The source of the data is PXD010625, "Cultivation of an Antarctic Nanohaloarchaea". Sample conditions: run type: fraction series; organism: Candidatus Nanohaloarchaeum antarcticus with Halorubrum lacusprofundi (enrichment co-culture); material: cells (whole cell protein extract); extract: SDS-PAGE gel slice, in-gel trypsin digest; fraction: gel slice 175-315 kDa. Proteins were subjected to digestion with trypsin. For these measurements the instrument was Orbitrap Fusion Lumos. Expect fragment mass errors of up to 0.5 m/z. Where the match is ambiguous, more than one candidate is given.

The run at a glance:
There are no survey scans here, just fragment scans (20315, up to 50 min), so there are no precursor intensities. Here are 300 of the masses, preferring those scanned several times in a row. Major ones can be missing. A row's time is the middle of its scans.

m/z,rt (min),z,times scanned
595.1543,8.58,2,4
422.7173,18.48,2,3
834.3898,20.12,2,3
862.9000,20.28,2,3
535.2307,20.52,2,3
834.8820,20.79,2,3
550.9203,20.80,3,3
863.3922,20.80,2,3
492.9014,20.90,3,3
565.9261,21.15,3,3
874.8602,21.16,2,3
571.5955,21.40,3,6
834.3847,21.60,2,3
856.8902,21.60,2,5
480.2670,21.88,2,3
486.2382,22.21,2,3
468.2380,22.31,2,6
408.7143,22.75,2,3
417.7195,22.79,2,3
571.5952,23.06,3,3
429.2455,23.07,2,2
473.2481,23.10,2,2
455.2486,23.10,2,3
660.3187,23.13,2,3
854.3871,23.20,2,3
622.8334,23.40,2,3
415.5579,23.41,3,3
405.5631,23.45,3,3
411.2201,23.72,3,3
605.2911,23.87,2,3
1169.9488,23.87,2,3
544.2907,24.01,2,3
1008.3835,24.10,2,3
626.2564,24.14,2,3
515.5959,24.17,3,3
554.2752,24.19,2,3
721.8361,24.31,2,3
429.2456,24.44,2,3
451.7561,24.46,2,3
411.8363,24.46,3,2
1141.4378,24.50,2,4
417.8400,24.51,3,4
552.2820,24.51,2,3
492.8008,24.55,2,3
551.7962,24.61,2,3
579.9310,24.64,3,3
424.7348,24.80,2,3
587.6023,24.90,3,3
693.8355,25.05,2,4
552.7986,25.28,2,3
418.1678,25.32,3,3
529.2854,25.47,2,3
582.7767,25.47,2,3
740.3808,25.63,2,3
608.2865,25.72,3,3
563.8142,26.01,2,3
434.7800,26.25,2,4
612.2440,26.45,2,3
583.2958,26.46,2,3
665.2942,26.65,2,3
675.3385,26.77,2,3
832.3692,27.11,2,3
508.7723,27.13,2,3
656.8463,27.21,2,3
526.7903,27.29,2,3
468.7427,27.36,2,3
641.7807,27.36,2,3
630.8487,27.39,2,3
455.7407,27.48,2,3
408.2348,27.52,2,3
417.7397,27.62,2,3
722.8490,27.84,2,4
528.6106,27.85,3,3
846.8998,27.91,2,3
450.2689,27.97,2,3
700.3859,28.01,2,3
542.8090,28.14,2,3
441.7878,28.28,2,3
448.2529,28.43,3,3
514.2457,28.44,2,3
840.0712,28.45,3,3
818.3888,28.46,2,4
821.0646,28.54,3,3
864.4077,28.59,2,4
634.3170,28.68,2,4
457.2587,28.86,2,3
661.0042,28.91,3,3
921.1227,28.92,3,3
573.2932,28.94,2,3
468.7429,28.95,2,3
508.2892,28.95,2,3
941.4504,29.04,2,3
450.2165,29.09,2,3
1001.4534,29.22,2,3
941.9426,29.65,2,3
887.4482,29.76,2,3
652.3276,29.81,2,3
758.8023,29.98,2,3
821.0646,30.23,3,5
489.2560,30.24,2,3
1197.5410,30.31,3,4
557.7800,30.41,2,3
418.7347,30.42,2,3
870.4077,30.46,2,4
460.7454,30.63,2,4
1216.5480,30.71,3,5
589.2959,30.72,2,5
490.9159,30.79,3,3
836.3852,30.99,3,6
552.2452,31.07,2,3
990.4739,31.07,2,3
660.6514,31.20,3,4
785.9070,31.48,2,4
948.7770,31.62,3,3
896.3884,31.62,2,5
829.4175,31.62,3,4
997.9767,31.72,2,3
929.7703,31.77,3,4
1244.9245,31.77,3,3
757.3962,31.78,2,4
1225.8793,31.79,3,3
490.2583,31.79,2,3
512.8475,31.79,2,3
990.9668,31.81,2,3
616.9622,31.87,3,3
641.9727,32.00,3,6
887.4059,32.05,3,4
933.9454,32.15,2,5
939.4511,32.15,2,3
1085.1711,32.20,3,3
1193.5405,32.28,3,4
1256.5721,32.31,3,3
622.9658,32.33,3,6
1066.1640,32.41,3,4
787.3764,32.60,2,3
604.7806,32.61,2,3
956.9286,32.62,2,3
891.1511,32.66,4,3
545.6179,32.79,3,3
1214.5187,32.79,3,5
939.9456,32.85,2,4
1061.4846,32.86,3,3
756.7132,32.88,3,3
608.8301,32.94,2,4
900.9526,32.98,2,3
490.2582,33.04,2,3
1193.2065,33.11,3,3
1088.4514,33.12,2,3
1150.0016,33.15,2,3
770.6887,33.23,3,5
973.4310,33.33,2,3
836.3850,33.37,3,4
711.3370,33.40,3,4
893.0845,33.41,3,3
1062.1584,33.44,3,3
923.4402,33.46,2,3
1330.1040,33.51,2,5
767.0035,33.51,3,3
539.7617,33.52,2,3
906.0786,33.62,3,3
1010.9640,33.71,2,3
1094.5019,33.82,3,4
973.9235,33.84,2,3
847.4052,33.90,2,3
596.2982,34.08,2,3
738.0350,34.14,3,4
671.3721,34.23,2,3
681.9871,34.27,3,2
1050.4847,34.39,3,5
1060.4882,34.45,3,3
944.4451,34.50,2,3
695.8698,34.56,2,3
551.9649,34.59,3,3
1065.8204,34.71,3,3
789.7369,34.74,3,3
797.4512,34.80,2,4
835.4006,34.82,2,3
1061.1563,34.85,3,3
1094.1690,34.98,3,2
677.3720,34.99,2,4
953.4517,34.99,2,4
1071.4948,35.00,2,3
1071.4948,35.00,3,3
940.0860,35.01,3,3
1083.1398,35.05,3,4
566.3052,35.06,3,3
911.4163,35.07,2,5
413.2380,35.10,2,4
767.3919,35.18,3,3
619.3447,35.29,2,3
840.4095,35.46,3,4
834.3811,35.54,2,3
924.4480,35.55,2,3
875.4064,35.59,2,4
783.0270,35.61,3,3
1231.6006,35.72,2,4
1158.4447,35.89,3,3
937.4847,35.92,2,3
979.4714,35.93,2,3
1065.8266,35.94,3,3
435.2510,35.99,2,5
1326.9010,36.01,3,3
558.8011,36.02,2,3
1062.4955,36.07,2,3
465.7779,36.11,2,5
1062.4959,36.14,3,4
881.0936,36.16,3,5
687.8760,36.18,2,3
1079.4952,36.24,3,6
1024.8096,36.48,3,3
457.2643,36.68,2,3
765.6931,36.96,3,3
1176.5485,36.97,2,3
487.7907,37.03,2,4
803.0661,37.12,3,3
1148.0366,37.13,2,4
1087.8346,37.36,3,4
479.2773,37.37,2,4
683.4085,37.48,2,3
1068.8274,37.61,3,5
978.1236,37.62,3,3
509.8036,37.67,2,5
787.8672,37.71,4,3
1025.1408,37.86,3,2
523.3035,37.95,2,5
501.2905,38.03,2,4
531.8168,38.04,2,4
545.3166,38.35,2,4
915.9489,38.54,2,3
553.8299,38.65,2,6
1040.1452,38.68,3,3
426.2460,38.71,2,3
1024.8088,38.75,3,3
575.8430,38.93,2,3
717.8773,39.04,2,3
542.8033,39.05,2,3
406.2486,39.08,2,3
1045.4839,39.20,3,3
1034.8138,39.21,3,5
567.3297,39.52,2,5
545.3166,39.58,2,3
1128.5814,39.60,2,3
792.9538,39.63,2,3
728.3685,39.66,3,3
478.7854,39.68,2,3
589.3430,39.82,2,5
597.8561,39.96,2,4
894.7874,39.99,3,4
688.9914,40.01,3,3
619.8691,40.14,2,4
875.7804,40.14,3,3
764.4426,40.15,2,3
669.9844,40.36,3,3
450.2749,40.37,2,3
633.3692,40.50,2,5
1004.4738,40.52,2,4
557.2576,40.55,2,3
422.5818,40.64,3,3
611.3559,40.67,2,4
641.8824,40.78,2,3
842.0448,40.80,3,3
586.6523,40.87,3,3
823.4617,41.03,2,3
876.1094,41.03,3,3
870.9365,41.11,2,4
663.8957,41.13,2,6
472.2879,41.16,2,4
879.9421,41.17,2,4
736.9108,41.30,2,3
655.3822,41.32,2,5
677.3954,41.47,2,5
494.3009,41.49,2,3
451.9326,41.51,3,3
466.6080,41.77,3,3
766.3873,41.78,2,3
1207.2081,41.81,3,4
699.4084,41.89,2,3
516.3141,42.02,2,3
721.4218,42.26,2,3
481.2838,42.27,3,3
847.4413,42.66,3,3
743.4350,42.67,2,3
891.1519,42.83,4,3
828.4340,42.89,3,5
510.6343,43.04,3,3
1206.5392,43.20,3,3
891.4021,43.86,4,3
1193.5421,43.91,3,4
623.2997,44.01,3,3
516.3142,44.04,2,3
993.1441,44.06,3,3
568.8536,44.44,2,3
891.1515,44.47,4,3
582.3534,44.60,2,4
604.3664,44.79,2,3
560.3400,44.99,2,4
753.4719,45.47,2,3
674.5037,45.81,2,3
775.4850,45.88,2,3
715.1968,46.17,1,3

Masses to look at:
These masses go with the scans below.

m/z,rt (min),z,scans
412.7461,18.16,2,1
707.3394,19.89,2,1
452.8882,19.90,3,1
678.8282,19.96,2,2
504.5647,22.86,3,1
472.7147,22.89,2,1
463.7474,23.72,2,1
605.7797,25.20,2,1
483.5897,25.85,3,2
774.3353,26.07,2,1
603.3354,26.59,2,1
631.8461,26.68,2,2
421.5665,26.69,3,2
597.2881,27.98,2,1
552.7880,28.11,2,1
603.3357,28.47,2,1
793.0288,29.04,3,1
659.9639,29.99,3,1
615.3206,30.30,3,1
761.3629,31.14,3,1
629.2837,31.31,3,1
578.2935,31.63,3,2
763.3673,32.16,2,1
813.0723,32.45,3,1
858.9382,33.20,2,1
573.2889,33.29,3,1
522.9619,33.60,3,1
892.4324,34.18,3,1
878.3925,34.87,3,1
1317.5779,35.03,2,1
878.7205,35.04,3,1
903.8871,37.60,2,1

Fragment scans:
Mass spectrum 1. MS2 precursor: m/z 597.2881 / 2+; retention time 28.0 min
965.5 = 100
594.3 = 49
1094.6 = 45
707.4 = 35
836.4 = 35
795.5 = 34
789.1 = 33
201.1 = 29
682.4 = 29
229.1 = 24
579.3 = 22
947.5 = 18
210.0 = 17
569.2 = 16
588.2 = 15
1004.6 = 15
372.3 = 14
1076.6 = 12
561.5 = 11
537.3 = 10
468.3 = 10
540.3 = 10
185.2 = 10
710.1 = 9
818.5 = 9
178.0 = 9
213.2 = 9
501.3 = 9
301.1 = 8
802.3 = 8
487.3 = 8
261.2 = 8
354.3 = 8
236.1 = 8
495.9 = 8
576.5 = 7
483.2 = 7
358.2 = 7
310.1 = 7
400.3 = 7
Proposed peptide: VEEELGFENK
Estimated confidence: near certain, 99%
Fragment annotation: a2 = 201.1, b2 = 229.1, y2 = 261.2, y6^2 = 354.3, b3 = 358.2, y3-18 = 372.3, y8^2 = 483.2, b4 = 487.3, y4 = 537.3, y5-18 = 576.5, precursor-18^2 = 588.2, y5 = 594.3, y6 = 707.4, y7-18 = 818.5, y7 = 836.4, y8-18 = 947.5, y8 = 965.5, y9-18 = 1076.6, y9 = 1094.6

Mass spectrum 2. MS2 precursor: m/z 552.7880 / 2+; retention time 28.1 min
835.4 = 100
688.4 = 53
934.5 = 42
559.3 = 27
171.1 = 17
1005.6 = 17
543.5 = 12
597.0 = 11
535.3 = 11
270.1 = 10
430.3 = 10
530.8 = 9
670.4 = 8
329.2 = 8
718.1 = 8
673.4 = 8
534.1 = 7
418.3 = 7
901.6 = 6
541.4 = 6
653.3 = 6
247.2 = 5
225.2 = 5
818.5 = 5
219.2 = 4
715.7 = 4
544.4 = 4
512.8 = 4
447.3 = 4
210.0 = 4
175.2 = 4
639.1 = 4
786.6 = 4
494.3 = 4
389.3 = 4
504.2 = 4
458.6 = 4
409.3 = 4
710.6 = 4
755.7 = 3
Proposed peptide: VAVFEETPGR
Estimated confidence: near certain, 99%
Fragment annotation: b2 = 171.1, y1 = 175.2, b3 = 270.1, y3 = 329.2, a4 = 389.3, y7^2 = 418.3, y4 = 430.3, y5-18 = 541.4, precursor-18^2 = 543.5, y5 = 559.3, y6-18 = 670.4, y6 = 688.4, y7-17 = 818.5, y7 = 835.4, y8 = 934.5, y9 = 1005.6

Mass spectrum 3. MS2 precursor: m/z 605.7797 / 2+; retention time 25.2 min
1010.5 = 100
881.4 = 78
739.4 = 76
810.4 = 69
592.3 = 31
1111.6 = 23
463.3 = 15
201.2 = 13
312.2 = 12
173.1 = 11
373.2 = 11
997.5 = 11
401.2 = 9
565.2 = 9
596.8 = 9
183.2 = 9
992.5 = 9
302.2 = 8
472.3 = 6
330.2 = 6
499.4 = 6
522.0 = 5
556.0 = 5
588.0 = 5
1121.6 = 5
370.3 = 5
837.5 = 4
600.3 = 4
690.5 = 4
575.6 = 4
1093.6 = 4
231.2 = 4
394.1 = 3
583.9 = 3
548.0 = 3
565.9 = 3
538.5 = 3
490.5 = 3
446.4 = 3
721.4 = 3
Proposed peptide: VTEAAFEC[Carbamidomethyl]QR
Estimated confidence: near certain, 99%
Fragment annotation: a2 = 173.1, b2-18 = 183.2, b2 = 201.2, a3 = 302.2, b3-18 = 312.2, b3 = 330.2, y5^2 = 370.3, a4 = 373.2, b4 = 401.2, y3-17 = 446.4, y3 = 463.3, b5 = 472.3, y4 = 592.3, precursor-18^2 = 596.8, y5-18 = 721.4, y5 = 739.4, y6 = 810.4, y7 = 881.4, y8-18 = 992.5, y8 = 1010.5, y9-18 = 1093.6, y9 = 1111.6

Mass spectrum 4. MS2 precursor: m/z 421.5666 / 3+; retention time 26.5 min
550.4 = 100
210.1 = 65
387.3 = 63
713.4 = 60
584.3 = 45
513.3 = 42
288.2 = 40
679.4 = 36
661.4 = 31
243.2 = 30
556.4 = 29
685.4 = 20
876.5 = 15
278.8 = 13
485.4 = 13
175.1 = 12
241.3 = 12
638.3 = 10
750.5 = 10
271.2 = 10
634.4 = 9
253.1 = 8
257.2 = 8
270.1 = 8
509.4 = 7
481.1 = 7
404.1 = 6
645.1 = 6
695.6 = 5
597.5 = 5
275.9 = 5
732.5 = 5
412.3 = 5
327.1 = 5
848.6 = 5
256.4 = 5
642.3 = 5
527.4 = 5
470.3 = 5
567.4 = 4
Proposed peptide: [Carbamidomethyl]-LRGEAEYVLR
Estimated confidence: likely, 65%
Competing matches: LRGE[Carbamidomethyl]AEYVLR - long shot, 25%
Positional isomers that this scan does not fully resolve.
Fragment annotation, assuming the first: y1 = 175.1, b4^2 = 257.2, y2-17 = 271.2, y4^2 = 275.9, y2 = 288.2, b2 = 327.1, y3 = 387.3, a4 = 485.4, b4 = 513.3, y4 = 550.4, a5 = 556.4, b5-17 = 567.4, b5 = 584.3, y5 = 679.4, b6 = 713.4, y6-18 = 732.5, y6 = 750.5, b7 = 876.5

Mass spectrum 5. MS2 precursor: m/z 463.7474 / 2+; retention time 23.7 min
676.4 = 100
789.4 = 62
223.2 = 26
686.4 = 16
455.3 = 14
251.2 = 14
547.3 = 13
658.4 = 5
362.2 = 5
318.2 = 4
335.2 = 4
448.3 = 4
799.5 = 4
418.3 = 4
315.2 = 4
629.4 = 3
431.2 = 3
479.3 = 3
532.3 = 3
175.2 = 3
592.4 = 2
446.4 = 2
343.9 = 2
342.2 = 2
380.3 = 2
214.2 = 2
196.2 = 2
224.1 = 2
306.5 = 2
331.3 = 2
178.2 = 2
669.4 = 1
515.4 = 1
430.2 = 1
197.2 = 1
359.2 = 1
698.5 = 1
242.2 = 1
Proposed peptide: HIEVIC[Carbamidomethyl]R
Estimated confidence: near certain, 99%
Fragment annotation: y1 = 175.2, a2 = 223.2, b2 = 251.2, y2-17 = 318.2, y2 = 335.2, b3-18 = 362.2, b3 = 380.3, y3-17 = 431.2, y3 = 448.3, b4 = 479.3, y4 = 547.3, b5 = 592.4, y5-18 = 658.4, y5 = 676.4, y6 = 789.4

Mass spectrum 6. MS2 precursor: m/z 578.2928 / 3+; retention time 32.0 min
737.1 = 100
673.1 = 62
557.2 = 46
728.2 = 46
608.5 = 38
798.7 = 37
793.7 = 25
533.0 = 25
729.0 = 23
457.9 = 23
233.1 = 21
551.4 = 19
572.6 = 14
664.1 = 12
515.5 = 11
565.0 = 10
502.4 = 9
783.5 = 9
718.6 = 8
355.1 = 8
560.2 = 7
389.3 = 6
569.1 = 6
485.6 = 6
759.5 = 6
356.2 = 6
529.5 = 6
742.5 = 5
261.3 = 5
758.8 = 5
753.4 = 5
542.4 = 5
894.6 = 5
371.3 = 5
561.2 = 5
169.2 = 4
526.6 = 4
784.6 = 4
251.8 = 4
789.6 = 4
Proposed peptide: M[Oxidation]LQESVDALLDNGRR
Estimated confidence: near certain, 99%
Fragment annotation: a2 = 233.1, y4^2 = 251.8, b2 = 261.3, b3 = 389.3, y8^2 = 457.9, y4 or b9^2 = 502.4, y9^2 = 515.5, y14^3 = 529.5, y10^2 = 565.0, precursor-18^3 = 572.6, y11^2 = 608.5, y12-18^2 or b12-18^2 = 664.1, y12^2 = 673.1, y13^2 = 737.1, y14^2 = 793.7

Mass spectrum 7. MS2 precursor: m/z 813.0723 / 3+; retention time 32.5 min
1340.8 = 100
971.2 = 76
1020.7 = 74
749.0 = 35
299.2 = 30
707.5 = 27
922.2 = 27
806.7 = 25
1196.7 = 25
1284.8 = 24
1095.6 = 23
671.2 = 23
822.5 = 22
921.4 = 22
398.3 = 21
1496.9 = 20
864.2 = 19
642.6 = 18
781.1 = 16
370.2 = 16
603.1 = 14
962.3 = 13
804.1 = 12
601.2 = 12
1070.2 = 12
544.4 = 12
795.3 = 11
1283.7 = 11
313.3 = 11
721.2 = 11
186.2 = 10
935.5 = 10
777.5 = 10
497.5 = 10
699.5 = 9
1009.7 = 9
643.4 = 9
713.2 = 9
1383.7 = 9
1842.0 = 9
Proposed peptide: LANVVVDDDGVGSTC[Carbamidomethyl]IDYLKQR
Estimated confidence: near certain, 99%
Fragment annotation: b3 = 299.2, a4 = 370.2, b4 = 398.3, b5 = 497.5, y4 = 544.4, y10^2 = 642.6, y11^2 = 671.2, y5 = 707.5, y13^2 = 749.0, y14^2 = 806.7, y6 = 822.5, y15^2 = 864.2, y16^2 = 921.4, y7 = 935.5, y17^2 = 971.2, y18^2 = 1020.7, y19^2 = 1070.2, y8 = 1095.6, y9 = 1196.7, y10 = 1283.7, y11 = 1340.8, y13 = 1496.9, y16 = 1842.0

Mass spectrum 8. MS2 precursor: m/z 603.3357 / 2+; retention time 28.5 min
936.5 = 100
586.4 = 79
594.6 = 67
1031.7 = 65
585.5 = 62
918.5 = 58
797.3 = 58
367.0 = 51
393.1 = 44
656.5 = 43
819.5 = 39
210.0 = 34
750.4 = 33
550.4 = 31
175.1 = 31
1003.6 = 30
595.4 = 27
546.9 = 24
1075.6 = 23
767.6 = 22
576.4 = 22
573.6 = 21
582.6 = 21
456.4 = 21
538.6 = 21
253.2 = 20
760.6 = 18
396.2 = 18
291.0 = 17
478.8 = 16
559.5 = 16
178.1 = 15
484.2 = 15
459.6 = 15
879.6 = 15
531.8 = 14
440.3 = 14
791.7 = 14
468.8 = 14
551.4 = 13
Proposed peptide: LRGEAEYVLR
Estimated confidence: near certain, 99%
Fragment annotation: y1 = 175.1, b2-17 = 253.2, y7^2 = 440.3, b4 = 456.4, y8^2 = 468.8, y9^2 = 546.9, y4 = 550.4, y4 iso1 = 551.4, precursor-18^2 = 594.6, b6 = 656.5, y6 = 750.4, b7 = 819.5, y7 = 879.6, b8 = 918.5, y8 = 936.5, a9 = 1003.6, b9 = 1031.7, y9-17 = 1075.6

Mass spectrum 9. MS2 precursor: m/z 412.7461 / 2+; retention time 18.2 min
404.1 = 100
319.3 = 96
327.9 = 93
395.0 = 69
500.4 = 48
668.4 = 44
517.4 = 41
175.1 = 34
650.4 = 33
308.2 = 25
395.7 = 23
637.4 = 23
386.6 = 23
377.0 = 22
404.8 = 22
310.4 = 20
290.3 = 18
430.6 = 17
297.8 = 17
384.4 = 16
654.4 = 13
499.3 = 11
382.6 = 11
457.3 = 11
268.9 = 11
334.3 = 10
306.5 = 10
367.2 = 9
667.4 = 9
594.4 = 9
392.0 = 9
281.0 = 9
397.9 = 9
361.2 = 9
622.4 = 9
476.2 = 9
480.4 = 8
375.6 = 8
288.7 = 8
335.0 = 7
Proposed peptide: GLHSVRR
Estimated confidence: very likely, 95%
Fragment annotation: y1 = 175.1, b3-18 = 290.3, b3 = 308.2, y5^2 = 327.9, y6^2 = 384.4, precursor-18^2 = 404.1, b5-18 = 476.2, y4-18 = 499.3, y4 = 517.4, a6 = 622.4, y5-17 = 637.4, b6 = 650.4, y5 = 654.4

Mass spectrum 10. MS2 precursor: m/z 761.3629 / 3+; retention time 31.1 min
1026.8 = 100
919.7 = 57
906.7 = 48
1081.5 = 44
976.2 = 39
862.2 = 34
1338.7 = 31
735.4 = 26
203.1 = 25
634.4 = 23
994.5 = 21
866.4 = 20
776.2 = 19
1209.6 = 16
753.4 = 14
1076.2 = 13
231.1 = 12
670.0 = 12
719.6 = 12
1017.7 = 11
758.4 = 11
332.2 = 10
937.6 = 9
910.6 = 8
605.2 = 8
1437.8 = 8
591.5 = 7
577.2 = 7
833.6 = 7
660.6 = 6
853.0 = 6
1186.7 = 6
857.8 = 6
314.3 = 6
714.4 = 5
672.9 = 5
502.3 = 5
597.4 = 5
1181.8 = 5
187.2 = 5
Proposed peptide: MVTLDGDLVEKSGAMTGGSGGGSR
Estimated confidence: near certain, 99%
Fragment annotation: a2 = 203.1, b2 = 231.1, b3-18 = 314.3, b3 = 332.2, y6-18 = 502.3, y7 = 577.2, y14^2 = 605.2, y8 = 634.4, y15^2 = 670.0, b7-18 = 714.4, y16^2 = 719.6, y9 = 735.4, y17^2 = 776.2, y18^2 = 833.6, y19-18^2 = 853.0, y19^2 = 862.2, y10 = 866.4, y20-18^2 = 910.6, y20^2 = 919.7, y11 = 937.6, y21^2 = 976.2, y12 = 994.5, y22-18^2 = 1017.7, y22^2 = 1026.8, y23^2 = 1076.2, y13 = 1081.5, y14 = 1209.6, y15 = 1338.7, y16 = 1437.8

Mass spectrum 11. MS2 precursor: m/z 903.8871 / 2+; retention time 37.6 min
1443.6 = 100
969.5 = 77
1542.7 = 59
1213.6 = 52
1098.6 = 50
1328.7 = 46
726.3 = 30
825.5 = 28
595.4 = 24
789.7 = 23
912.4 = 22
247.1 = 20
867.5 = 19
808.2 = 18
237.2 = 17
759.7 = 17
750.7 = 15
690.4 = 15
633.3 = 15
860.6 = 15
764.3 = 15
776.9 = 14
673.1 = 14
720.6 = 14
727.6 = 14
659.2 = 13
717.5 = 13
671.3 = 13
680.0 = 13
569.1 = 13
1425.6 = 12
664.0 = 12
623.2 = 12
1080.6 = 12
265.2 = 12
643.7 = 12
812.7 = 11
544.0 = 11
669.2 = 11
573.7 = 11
Proposed peptide: YTVDDDEGSVMC[Carbamidomethyl]LFR
Estimated confidence: near certain, 99%
Fragment annotation: a2 = 237.2, b2-18 = 247.1, b2 = 265.2, y4 = 595.4, y5 = 726.3, y6 = 825.5, y7 = 912.4, y8 = 969.5, y9-18 = 1080.6, y9 = 1098.6, y10 = 1213.6, y11 = 1328.7, y12-18 = 1425.6, y12 = 1443.6, y13 = 1542.7

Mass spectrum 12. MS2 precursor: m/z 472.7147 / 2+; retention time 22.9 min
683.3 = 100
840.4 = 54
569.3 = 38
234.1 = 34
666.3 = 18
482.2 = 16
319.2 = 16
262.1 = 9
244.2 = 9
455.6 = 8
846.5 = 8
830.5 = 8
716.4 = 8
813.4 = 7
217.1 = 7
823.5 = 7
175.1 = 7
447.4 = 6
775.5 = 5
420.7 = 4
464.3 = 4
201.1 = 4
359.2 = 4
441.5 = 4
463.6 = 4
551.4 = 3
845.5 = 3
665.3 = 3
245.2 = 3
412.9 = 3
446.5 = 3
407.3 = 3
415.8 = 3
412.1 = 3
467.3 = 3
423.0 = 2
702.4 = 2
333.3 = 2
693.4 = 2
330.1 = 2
Proposed peptide: NFNSYGSR
Estimated confidence: near certain, 99%
Fragment annotation: y1 = 175.1, a2 = 234.1, y2-18 or b2-18 = 244.2, y2 or b2 = 262.1, y3 = 319.2, b3-17 = 359.2, y7^2 = 415.8, y4 = 482.2, y5-18 = 551.4, y5 = 569.3, b6-17 or y6-17 = 666.3, y6 = 683.3, y7-17 = 813.4, y7 = 830.5

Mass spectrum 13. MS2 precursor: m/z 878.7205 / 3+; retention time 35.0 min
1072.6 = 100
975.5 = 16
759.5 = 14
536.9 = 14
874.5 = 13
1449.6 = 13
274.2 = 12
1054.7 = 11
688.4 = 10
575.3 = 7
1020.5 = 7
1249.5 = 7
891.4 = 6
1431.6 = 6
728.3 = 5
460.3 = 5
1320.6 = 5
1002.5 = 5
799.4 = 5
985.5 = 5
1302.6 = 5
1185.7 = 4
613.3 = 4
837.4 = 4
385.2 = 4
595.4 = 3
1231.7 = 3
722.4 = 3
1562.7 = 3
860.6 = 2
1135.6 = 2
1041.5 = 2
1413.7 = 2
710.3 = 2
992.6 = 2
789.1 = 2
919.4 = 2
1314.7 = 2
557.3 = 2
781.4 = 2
Proposed peptide: TGSGFYDYEN[Deamidated]GGAEIPTDAIDADVR
Estimated confidence: very likely, 95%
Fragment annotation: y2 = 274.2, y4 = 460.3, y10^2 = 536.9, y5-18 = 557.3, y5 = 575.3, b6 = 613.3, y6 = 688.4, b7-18 = 710.3, b7 = 728.3, y7 = 759.5, y8 = 874.5, b8 = 891.4, y9 = 975.5, b9 = 1020.5, y10-18 = 1054.7, y10 = 1072.6, y11 = 1185.7, b12 = 1249.5, b13-18 = 1302.6, y12 = 1314.7, b13 = 1320.6, b14-18 = 1431.6, b14 = 1449.6, b15 = 1562.7

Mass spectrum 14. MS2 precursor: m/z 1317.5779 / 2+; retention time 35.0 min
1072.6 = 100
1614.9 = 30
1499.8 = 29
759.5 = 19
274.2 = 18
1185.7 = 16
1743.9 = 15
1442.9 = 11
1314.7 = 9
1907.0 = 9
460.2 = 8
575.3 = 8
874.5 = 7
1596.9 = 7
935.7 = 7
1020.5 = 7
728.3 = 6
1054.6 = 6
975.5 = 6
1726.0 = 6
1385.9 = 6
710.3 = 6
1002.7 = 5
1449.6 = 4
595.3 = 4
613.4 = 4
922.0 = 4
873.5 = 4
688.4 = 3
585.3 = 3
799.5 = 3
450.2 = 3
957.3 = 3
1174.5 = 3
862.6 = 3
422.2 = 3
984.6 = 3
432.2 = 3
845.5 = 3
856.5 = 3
The same neutral mass as scan 13, at another charge and at about the same time. Shared peaks include that scan's y5, y6, y7, y8, y9, y10, y11 and y12.
Proposed peptide: TGSGFYDYEN[Deamidated]GGAEIPTDAIDADVR
Estimated confidence: near certain, 99%
Fragment annotation: y2 = 274.2, a5 = 422.2, b5-18 = 432.2, b5 = 450.2, y4 = 460.2, y5 = 575.3, a6 = 585.3, b6-18 = 595.3, b6 = 613.4, y6 = 688.4, b7-18 = 710.3, b7 = 728.3, y7 = 759.5, y8-18 = 856.5, b8-18 = 873.5, y8 = 874.5, y9 = 975.5, b9 = 1020.5, y10-18 = 1054.6, y10 = 1072.6, b11-18 = 1174.5, y11 = 1185.7, y12 = 1314.7, y13 = 1385.9, y14 = 1442.9, b14 = 1449.6, y15 = 1499.8, y16-18 = 1596.9, y16 = 1614.9, y17-18 = 1726.0, y17 = 1743.9, y18 = 1907.0

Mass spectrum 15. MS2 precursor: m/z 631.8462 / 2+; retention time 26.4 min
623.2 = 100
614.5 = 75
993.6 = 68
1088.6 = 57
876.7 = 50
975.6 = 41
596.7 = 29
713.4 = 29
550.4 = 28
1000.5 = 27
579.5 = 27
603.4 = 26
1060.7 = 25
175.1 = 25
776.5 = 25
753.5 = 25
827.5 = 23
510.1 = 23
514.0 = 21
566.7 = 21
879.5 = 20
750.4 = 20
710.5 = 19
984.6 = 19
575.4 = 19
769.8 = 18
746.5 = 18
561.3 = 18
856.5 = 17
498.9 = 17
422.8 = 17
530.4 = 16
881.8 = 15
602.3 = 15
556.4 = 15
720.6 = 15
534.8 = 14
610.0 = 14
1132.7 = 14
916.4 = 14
Against scan 8, this peptide measures about 57.02 Da heavier. Shared peaks include that scan's y1, y4 and y6. Moved by the same mass, divided by the ion's charge: that scan's b6 to 713.4, b8 to 975.6, b9 to 1088.6, y8 to 993.6, y9^2 to 575.4.
Proposed peptide: LRGE[Carbamidomethyl]AEYVLR
Estimated confidence: likely, 65%
Competing matches: LRGEAE[Carbamidomethyl]YVLR - long shot, 5%; anything else - long shot, 30%
Positional isomers that this scan does not fully resolve.
Fragment annotation, assuming the first: y1 = 175.1, y4 = 550.4, y9^2 = 575.4, precursor-18^2 = 623.2, b6 = 713.4, y6 = 750.4, b8 = 975.6, y8 = 993.6, b9 = 1088.6

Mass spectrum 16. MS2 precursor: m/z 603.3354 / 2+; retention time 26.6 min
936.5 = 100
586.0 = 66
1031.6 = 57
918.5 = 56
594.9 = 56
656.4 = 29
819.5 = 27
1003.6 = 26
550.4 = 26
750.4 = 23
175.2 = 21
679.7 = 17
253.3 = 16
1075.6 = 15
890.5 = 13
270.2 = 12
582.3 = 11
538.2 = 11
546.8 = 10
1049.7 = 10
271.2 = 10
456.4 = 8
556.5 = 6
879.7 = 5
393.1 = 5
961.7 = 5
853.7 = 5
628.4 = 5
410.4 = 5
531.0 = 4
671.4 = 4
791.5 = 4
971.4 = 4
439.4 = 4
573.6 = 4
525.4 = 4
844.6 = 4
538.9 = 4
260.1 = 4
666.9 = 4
Same precursor as scan 8, but 2 min earlier. The peaks in common include scan 8's b7, b8, b9, y1, y4, y6, y8 and y9^2.
Proposed peptide: LRGEAEYVLR
Estimated confidence: near certain, 99%
Fragment annotation: y1 = 175.2, b2-17 = 253.3, b2 = 270.2, b7^2 = 410.4, b4-17 = 439.4, b4 = 456.4, y9^2 = 546.8, y4 = 550.4, a6 = 628.4, b6 = 656.4, y6 = 750.4, a7 = 791.5, b7 = 819.5, a8 = 890.5, b8 = 918.5, y8 = 936.5, a9 = 1003.6, b9 = 1031.6, y9-17 = 1075.6

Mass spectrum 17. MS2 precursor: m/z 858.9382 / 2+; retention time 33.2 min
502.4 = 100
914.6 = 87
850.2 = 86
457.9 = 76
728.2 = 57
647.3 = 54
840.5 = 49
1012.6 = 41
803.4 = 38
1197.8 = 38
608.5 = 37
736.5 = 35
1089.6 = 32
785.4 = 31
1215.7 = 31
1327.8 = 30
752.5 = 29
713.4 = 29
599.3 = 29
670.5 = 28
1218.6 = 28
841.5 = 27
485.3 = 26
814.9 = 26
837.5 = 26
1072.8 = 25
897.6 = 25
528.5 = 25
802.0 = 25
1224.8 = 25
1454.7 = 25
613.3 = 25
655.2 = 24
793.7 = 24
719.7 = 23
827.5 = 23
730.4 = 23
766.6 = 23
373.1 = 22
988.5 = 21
Against scan 6, this peptide measures about 15.99 Da lighter. Recurring here: that scan's y8^2, y11^2 and y14^2. Shifted by that mass: scan 6's b3 to 373.1.
Proposed peptide: MLQESVDALLDNGRR
Estimated confidence: near certain, 99%
Fragment annotation: b3 = 373.1, y8^2 = 457.9, b4-17 = 485.3, y4 = 502.4, y5-18 or y11-18^2 = 599.3, y11^2 = 608.5, b6-18 = 670.5, y6-17 = 713.4, y6 = 730.4, b7-18 = 785.4, y14^2 = 793.7, b7 = 803.4, precursor-18^2 = 850.2, y8-17 = 897.6, y8 = 914.6, y9-17 = 1012.6, y11 = 1215.7, y12-17 = 1327.8, y13-18 = 1454.7

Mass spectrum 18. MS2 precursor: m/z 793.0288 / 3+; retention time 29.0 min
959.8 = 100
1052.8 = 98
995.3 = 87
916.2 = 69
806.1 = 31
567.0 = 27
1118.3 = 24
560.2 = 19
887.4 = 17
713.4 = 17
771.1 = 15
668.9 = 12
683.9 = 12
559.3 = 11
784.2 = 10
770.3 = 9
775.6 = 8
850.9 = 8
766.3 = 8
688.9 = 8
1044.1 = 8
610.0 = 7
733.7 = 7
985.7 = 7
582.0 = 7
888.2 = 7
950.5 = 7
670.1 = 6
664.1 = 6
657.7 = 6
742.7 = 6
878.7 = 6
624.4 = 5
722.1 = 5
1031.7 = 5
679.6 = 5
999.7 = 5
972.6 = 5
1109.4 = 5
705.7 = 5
Proposed peptide: AAMDASGYAYEDVRSGVTQETR
Estimated confidence: near certain, 99%
Fragment annotation: y10^2 = 567.0, y11^2 = 624.4, y12^2 = 688.9, y13^2 = 770.3, y14^2 = 806.1, y15^2 = 887.4, y16^2 = 916.2, y17^2 = 959.8, y18^2 = 995.3, y19^2 = 1052.8, y20^2 = 1118.3

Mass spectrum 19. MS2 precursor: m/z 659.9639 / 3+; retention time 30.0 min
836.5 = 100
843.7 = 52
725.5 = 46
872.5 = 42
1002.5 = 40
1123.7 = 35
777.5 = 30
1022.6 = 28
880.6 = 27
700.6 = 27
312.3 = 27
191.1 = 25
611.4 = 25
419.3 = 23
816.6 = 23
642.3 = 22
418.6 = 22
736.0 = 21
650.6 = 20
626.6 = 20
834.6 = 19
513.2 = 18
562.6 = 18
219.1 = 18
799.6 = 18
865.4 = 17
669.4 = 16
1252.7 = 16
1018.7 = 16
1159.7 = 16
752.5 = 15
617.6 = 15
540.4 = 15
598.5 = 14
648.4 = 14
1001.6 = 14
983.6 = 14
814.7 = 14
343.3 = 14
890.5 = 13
Proposed peptide: AFEC[Carbamidomethyl]AFETGEPQAIDHR
Estimated confidence: near certain, 99%
Fragment annotation: a2 = 191.1, b2 = 219.1, y2 = 312.3, y11^3 or y7^2 = 418.6, y4 = 540.4, y10^2 = 562.6, y5 = 611.4, y12^2 = 700.6, y13^2 = 736.0, y7 = 836.5, y15^2 = 880.6, y9 = 1022.6, y10 = 1123.7, y11 = 1252.7

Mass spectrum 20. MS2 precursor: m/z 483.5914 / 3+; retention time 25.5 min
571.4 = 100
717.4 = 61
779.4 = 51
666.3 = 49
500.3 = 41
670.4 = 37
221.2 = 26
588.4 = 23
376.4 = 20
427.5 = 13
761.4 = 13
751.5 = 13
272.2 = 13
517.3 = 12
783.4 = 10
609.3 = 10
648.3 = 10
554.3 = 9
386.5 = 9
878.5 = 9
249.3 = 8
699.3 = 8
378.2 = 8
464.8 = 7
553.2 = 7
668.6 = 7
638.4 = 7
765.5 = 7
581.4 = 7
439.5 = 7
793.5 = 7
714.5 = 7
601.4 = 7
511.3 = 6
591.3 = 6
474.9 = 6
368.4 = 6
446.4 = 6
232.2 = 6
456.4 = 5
Proposed peptide: LDGHSVGIVANNPR
Estimated confidence: near certain, 99%
Fragment annotation: y2 = 272.2, y4 = 500.3, y5-17 = 554.3, y5 = 571.4, b6-18 = 591.3, b6 = 609.3, b7-18 = 648.3, b7 = 666.3, y13^2 = 668.6, y6 = 670.4, a8 = 751.5, b8-18 = 761.4, b8 = 779.4, y7 = 783.4, b9 = 878.5

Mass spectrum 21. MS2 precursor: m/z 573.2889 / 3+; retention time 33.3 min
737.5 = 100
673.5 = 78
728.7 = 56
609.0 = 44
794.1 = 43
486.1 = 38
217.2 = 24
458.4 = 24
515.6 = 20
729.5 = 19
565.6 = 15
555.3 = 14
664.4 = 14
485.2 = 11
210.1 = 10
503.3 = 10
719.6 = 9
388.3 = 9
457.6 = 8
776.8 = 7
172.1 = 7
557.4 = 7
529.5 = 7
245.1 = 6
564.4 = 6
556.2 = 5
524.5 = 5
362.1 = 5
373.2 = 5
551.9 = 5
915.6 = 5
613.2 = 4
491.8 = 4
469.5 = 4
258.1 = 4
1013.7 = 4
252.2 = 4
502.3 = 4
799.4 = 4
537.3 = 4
Against scan 17, the neutral mass is about 0.98 Da heavier. Shared peaks include scan 17's b3, y8^2, y11^2 and y14^2.
Proposed peptide: MLQESVDALLDN[Deamidated]GRR
Estimated confidence: near certain, 98%
Fragment annotation: a2 = 217.2, b2 = 245.1, b3 = 373.2, y3 = 388.3, y8^2 = 458.4, b4 = 502.3, y4 = 503.3, y9^2 = 515.6, y10^2 = 565.6, y11^2 = 609.0, y12-18^2 = 664.4, y12^2 = 673.5, y13^2 = 737.5, y14^2 = 794.1, y8 = 915.6

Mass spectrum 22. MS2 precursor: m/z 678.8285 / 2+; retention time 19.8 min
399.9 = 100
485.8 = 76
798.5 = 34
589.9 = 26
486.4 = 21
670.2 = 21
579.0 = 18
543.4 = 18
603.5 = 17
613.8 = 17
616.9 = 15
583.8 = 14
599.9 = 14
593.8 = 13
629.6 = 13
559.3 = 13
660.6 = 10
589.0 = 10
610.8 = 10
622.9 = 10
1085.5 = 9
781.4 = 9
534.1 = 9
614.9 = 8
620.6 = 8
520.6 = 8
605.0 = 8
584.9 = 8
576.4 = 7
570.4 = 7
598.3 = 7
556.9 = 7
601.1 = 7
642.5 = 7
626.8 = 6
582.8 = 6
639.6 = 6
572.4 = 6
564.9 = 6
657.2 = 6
Proposed peptide: VTADGDPESGRPR
Estimated confidence: near certain, 99%
Fragment annotation: y7^2 = 399.9, y9^2 = 485.8, y10^2 or b11^2 = 543.4, b6 = 559.3, y5 = 572.4, y11^2 = 579.0, y12^2 = 629.6, y7-17 = 781.4, y7 = 798.5, y10 or b11 = 1085.5

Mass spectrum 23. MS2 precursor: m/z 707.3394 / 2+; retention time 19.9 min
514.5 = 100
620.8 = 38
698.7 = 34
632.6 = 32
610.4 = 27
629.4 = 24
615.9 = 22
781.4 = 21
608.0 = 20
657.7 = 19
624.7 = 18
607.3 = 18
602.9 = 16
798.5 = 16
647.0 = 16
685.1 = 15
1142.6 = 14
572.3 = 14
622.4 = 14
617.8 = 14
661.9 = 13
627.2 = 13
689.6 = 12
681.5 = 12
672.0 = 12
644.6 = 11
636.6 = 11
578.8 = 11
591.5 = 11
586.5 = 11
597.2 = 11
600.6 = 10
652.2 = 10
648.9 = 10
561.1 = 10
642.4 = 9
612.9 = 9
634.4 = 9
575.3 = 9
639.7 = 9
Against scan 22, the neutral mass is about 57.02 Da heavier. Recurring here: scan 22's y5 and y7. Moved by the same mass, divided by the ion's charge: that scan's y9^2 to 514.5, y11^2 to 607.3.
Proposed peptide: VTADGD[Carbamidomethyl]PESGRPR
Estimated confidence: toss-up, 55%
Competing matches: [Carbamidomethyl]-VTADGDPESGRPR - long shot, 15%; anything else - long shot, 30%
Positional isomers that this scan does not fully resolve.
Fragment annotation, assuming the first: y9^2 = 514.5, y5 = 572.3, y11^2 = 607.3, precursor-18^2 = 698.7, y7-17 = 781.4, y7 = 798.5, y10 or b11 = 1142.6

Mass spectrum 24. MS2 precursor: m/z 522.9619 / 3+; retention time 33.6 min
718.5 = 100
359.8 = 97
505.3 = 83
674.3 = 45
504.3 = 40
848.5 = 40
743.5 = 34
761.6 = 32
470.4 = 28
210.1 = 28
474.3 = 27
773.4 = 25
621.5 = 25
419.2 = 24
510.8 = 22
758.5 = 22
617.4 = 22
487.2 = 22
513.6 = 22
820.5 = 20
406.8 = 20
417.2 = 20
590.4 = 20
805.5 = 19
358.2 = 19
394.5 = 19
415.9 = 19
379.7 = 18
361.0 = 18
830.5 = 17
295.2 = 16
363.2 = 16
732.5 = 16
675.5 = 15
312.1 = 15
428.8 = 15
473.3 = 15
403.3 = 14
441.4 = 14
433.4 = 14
Proposed peptide: LREAFGSSPFILTK with an M+1 precursor
Estimated confidence: near certain, 99%
Fragment annotation: y6^2 = 359.8, y7-18^2 = 394.5, y7^2 = 403.3, b8-18^2 = 415.9, b4 = 470.4, b9^2 = 473.3, y4 = 474.3, b5 = 617.4, y5 = 621.5, b6 = 674.3, b6 iso1 = 675.5, y6 = 718.5, b7-18 = 743.5, b7 = 761.6, y7 = 805.5, b8-18 = 830.5, b8 = 848.5

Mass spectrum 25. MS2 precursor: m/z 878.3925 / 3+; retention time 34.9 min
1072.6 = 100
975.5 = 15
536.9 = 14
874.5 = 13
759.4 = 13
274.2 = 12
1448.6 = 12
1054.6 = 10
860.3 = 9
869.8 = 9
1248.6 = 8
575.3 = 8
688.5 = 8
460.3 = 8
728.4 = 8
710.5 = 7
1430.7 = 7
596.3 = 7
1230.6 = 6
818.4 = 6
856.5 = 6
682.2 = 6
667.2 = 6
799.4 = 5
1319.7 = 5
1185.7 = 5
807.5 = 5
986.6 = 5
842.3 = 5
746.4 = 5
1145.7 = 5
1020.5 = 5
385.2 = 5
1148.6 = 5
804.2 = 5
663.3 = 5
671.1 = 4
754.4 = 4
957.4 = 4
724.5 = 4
Against scan 13, the neutral mass is about 0.98 Da lighter. The peaks in common include that scan's y5, y6, y7, y8, y9, y10, y10^2 and y11.
Proposed peptide: TGSGFYDYENGGAEIPTDAIDADVR
Estimated confidence: near certain, 99%
Fragment annotation: y2 = 274.2, y4 = 460.3, y10^2 = 536.9, y5 = 575.3, y6 = 688.5, b7 = 728.4, y7 = 759.4, y16^2 = 807.5, y8-18 = 856.5, y8 = 874.5, y9 = 975.5, b9 = 1020.5, y10-18 = 1054.6, y10 = 1072.6, y11 = 1185.7, b12 = 1248.6, b13 = 1319.7, b14-18 = 1430.7, b14 = 1448.6

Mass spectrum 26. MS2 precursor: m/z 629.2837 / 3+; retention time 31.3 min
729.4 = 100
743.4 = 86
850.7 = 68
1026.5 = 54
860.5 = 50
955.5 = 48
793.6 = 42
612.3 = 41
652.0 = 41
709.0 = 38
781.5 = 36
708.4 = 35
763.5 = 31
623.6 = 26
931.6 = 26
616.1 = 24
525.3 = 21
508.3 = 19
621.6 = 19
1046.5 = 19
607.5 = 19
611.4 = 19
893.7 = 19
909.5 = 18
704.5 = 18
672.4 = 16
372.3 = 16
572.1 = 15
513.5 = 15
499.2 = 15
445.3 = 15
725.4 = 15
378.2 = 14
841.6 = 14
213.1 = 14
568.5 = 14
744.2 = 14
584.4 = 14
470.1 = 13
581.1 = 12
Proposed peptide: IRDENDPDAMGFFGSSK
Estimated confidence: near certain, 99%
Fragment annotation: b6^2 = 372.3, y4 = 378.2, y5-17 = 508.3, y5 = 525.3, precursor-18^3 = 623.6, y6 = 672.4, b6-18 = 725.4, y7 = 729.4, b6 = 743.4, b6 iso1 = 744.2, y8 = 860.5, y9 = 931.6, b8 = 955.5, b9 = 1026.5, y10 = 1046.5

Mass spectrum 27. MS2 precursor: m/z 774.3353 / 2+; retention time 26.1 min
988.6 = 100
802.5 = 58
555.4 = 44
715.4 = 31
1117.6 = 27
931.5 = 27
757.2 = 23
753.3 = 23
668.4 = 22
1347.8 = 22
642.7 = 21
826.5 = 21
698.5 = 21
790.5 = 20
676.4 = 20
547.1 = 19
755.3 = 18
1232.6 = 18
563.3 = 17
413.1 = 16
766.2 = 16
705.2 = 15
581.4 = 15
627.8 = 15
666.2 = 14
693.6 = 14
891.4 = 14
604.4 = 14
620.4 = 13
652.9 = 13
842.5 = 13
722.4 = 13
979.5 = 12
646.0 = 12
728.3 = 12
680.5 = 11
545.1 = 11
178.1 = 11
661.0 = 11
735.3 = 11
Proposed peptide: EADDEGESC[Carbamidomethyl]PIAVR
Estimated confidence: near certain, 99%
Fragment annotation: b4-18 = 413.1, y5 = 555.4, y6-17 = 698.5, y6 = 715.4, b7-18 = 728.3, y7 = 802.5, y8 = 931.5, y9 = 988.6, y10 = 1117.6, y11 = 1232.6, y12 = 1347.8

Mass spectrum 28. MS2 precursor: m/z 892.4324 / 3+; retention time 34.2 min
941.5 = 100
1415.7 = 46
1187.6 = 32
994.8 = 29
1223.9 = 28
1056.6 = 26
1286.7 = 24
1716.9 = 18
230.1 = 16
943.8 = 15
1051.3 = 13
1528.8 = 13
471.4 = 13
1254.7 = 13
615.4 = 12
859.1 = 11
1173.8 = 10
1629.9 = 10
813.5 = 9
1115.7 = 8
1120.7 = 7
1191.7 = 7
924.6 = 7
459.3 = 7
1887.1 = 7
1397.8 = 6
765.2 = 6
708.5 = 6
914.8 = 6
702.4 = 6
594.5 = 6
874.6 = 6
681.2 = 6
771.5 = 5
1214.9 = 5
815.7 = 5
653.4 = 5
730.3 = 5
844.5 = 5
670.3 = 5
Proposed peptide: TQTDELTGLSTIEVMDPNDRPASGK
Estimated confidence: near certain, 99%
Fragment annotation: b2 = 230.1, y5 = 459.3, y9^2 = 471.4, y11^2 = 594.5, y6 = 615.4, b6-18 = 670.3, y13^2 = 708.5, y7 = 730.3, y14^2 = 765.2, b7-18 = 771.5, y15^2 = 815.7, y8 = 844.5, y9-17 = 924.6, y9 = 941.5, y18^2 = 943.8, y19^2 = 994.8, y20^2 = 1051.3, y10 = 1056.6, y21^2 = 1115.7, y11 = 1187.6, y23-18^2 = 1214.9, y23^2 = 1223.9, y12 = 1286.7, y13-18 = 1397.8, y13 = 1415.7, y14 = 1528.8, y15 = 1629.9, y16 = 1716.9, y18 = 1887.1

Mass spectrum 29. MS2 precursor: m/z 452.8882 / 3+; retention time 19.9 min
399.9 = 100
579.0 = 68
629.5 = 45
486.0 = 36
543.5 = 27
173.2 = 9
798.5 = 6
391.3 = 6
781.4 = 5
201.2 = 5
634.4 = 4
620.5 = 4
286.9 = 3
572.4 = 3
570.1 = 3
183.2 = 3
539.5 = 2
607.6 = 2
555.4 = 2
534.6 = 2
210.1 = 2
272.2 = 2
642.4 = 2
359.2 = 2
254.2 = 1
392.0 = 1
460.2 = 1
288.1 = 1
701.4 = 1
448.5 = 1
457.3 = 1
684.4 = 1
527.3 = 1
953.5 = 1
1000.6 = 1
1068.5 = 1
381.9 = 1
Same neutral mass as scan 22, at another charge and at about the same time. Recurring here: scan 22's y5, y7, y7^2, y9^2, y11^2 and y12^2.
Proposed peptide: VTADGDPESGRPR
Estimated confidence: near certain, 99%
Fragment annotation: a2 = 173.2, b2-18 = 183.2, b2 = 201.2, y5^2 = 286.9, y7^2 = 399.9, y9^2 = 486.0, y10^2 or b11^2 = 543.5, y5-17 = 555.4, y5 = 572.4, y11^2 = 579.0, y12-18^2 = 620.5, y12^2 = 629.5, y6 = 701.4, y7-17 = 781.4, y7 = 798.5

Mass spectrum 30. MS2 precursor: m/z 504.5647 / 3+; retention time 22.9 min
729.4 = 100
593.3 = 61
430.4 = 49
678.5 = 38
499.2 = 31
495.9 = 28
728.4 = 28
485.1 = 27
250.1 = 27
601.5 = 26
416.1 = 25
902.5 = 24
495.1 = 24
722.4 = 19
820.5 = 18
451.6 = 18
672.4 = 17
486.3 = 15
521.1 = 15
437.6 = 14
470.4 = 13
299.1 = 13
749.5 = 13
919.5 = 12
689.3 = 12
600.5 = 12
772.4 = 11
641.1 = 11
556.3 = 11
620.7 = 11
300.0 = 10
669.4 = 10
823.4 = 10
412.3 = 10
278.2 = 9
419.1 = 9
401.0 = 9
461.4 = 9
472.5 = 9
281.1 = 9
Proposed peptide: ANKDMETEYGTPR
Estimated confidence: near certain, 99%
Fragment annotation: y7^2 or y4-18 = 412.3, y4 = 430.4, y5 = 593.3, b12^2 = 669.4, b6 = 689.3, y6 = 722.4, b7-18 = 772.4, y7 = 823.4, b8 = 919.5

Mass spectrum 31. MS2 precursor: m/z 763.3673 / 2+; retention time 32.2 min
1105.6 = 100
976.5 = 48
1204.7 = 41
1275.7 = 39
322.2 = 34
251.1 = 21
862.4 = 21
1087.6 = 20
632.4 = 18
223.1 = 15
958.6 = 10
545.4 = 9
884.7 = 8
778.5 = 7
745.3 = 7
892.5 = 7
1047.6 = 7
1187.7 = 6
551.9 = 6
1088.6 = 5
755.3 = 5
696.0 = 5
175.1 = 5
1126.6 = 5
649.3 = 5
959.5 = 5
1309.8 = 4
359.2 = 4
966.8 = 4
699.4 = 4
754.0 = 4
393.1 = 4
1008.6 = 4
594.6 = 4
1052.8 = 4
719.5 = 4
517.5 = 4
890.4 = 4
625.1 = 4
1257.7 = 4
Proposed peptide: SYAVENTESWALR
Estimated confidence: near certain, 99%
Fragment annotation: y1 = 175.1, a2 = 223.1, b2 = 251.1, b3 = 322.2, y3 = 359.2, y4 = 545.4, y5 = 632.4, y7 = 862.4, y8-18 = 958.6, y8 = 976.5, y9-18 = 1087.6, y9 = 1105.6, y10-17 = 1187.7, y10 = 1204.7, y11-18 = 1257.7, y11 = 1275.7

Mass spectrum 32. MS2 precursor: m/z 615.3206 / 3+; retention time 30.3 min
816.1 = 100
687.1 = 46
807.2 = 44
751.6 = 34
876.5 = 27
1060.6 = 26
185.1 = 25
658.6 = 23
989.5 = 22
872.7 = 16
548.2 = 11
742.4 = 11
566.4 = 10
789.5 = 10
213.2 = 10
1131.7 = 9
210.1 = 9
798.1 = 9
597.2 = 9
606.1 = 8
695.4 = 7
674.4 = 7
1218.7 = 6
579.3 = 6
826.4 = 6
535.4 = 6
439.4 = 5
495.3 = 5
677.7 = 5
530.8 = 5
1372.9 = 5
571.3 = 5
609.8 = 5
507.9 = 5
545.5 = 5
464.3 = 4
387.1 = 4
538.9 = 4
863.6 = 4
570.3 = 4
Proposed peptide: VIEEGPSAALSDELREK with an M+1 precursor
Estimated confidence: near certain, 99%
Fragment annotation: a2 = 185.1, b2 = 213.2, y9^2 = 530.8, y4 = 545.5, y10^2 = 566.4, y11^2 = 609.8, y12^2 = 658.6, y5 = 674.4, y13^2 = 687.1, b7-17 = 695.4, y14-18^2 = 742.4, y14^2 = 751.6, y6 = 789.5, y15-18^2 = 807.2, y15^2 = 816.1, y16-18^2 = 863.6, y16^2 = 872.7, y7 = 876.5, y8 = 989.5, y9 = 1060.6, y10 = 1131.7, y11 = 1218.7, y13 = 1372.9

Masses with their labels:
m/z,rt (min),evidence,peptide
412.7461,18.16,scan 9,GLHSVRR
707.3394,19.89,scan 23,VTADGD[Carbamidomethyl]PESGRPR (uncertain)
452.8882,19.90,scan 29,VTADGDPESGRPR
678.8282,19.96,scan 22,VTADGDPESGRPR
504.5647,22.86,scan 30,ANKDMETEYGTPR
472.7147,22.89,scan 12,NFNSYGSR
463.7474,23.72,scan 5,HIEVIC[Carbamidomethyl]R
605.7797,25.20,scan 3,VTEAAFEC[Carbamidomethyl]QR
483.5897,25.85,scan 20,LDGHSVGIVANNPR
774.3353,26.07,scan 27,EADDEGESC[Carbamidomethyl]PIAVR
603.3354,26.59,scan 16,LRGEAEYVLR
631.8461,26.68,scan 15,LRGE[Carbamidomethyl]AEYVLR (uncertain)
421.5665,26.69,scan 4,[Carbamidomethyl]-LRGEAEYVLR (site uncertain)
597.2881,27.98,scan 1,VEEELGFENK
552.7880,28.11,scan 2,VAVFEETPGR
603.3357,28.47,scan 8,LRGEAEYVLR
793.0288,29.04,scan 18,AAMDASGYAYEDVRSGVTQETR
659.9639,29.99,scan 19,AFEC[Carbamidomethyl]AFETGEPQAIDHR
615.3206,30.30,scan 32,VIEEGPSAALSDELREK with an M+1 precursor
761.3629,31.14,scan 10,MVTLDGDLVEKSGAMTGGSGGGSR
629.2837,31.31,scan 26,IRDENDPDAMGFFGSSK
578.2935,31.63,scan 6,M[Oxidation]LQESVDALLDNGRR
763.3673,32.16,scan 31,SYAVENTESWALR
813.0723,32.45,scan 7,LANVVVDDDGVGSTC[Carbamidomethyl]IDYLKQR
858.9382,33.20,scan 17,MLQESVDALLDNGRR
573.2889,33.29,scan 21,MLQESVDALLDN[Deamidated]GRR
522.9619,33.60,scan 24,LREAFGSSPFILTK with an M+1 precursor
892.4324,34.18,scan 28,TQTDELTGLSTIEVMDPNDRPASGK
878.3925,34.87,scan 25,TGSGFYDYENGGAEIPTDAIDADVR
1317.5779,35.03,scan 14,TGSGFYDYEN[Deamidated]GGAEIPTDAIDADVR
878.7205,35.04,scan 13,TGSGFYDYEN[Deamidated]GGAEIPTDAIDADVR
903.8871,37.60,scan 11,YTVDDDEGSVMC[Carbamidomethyl]LFR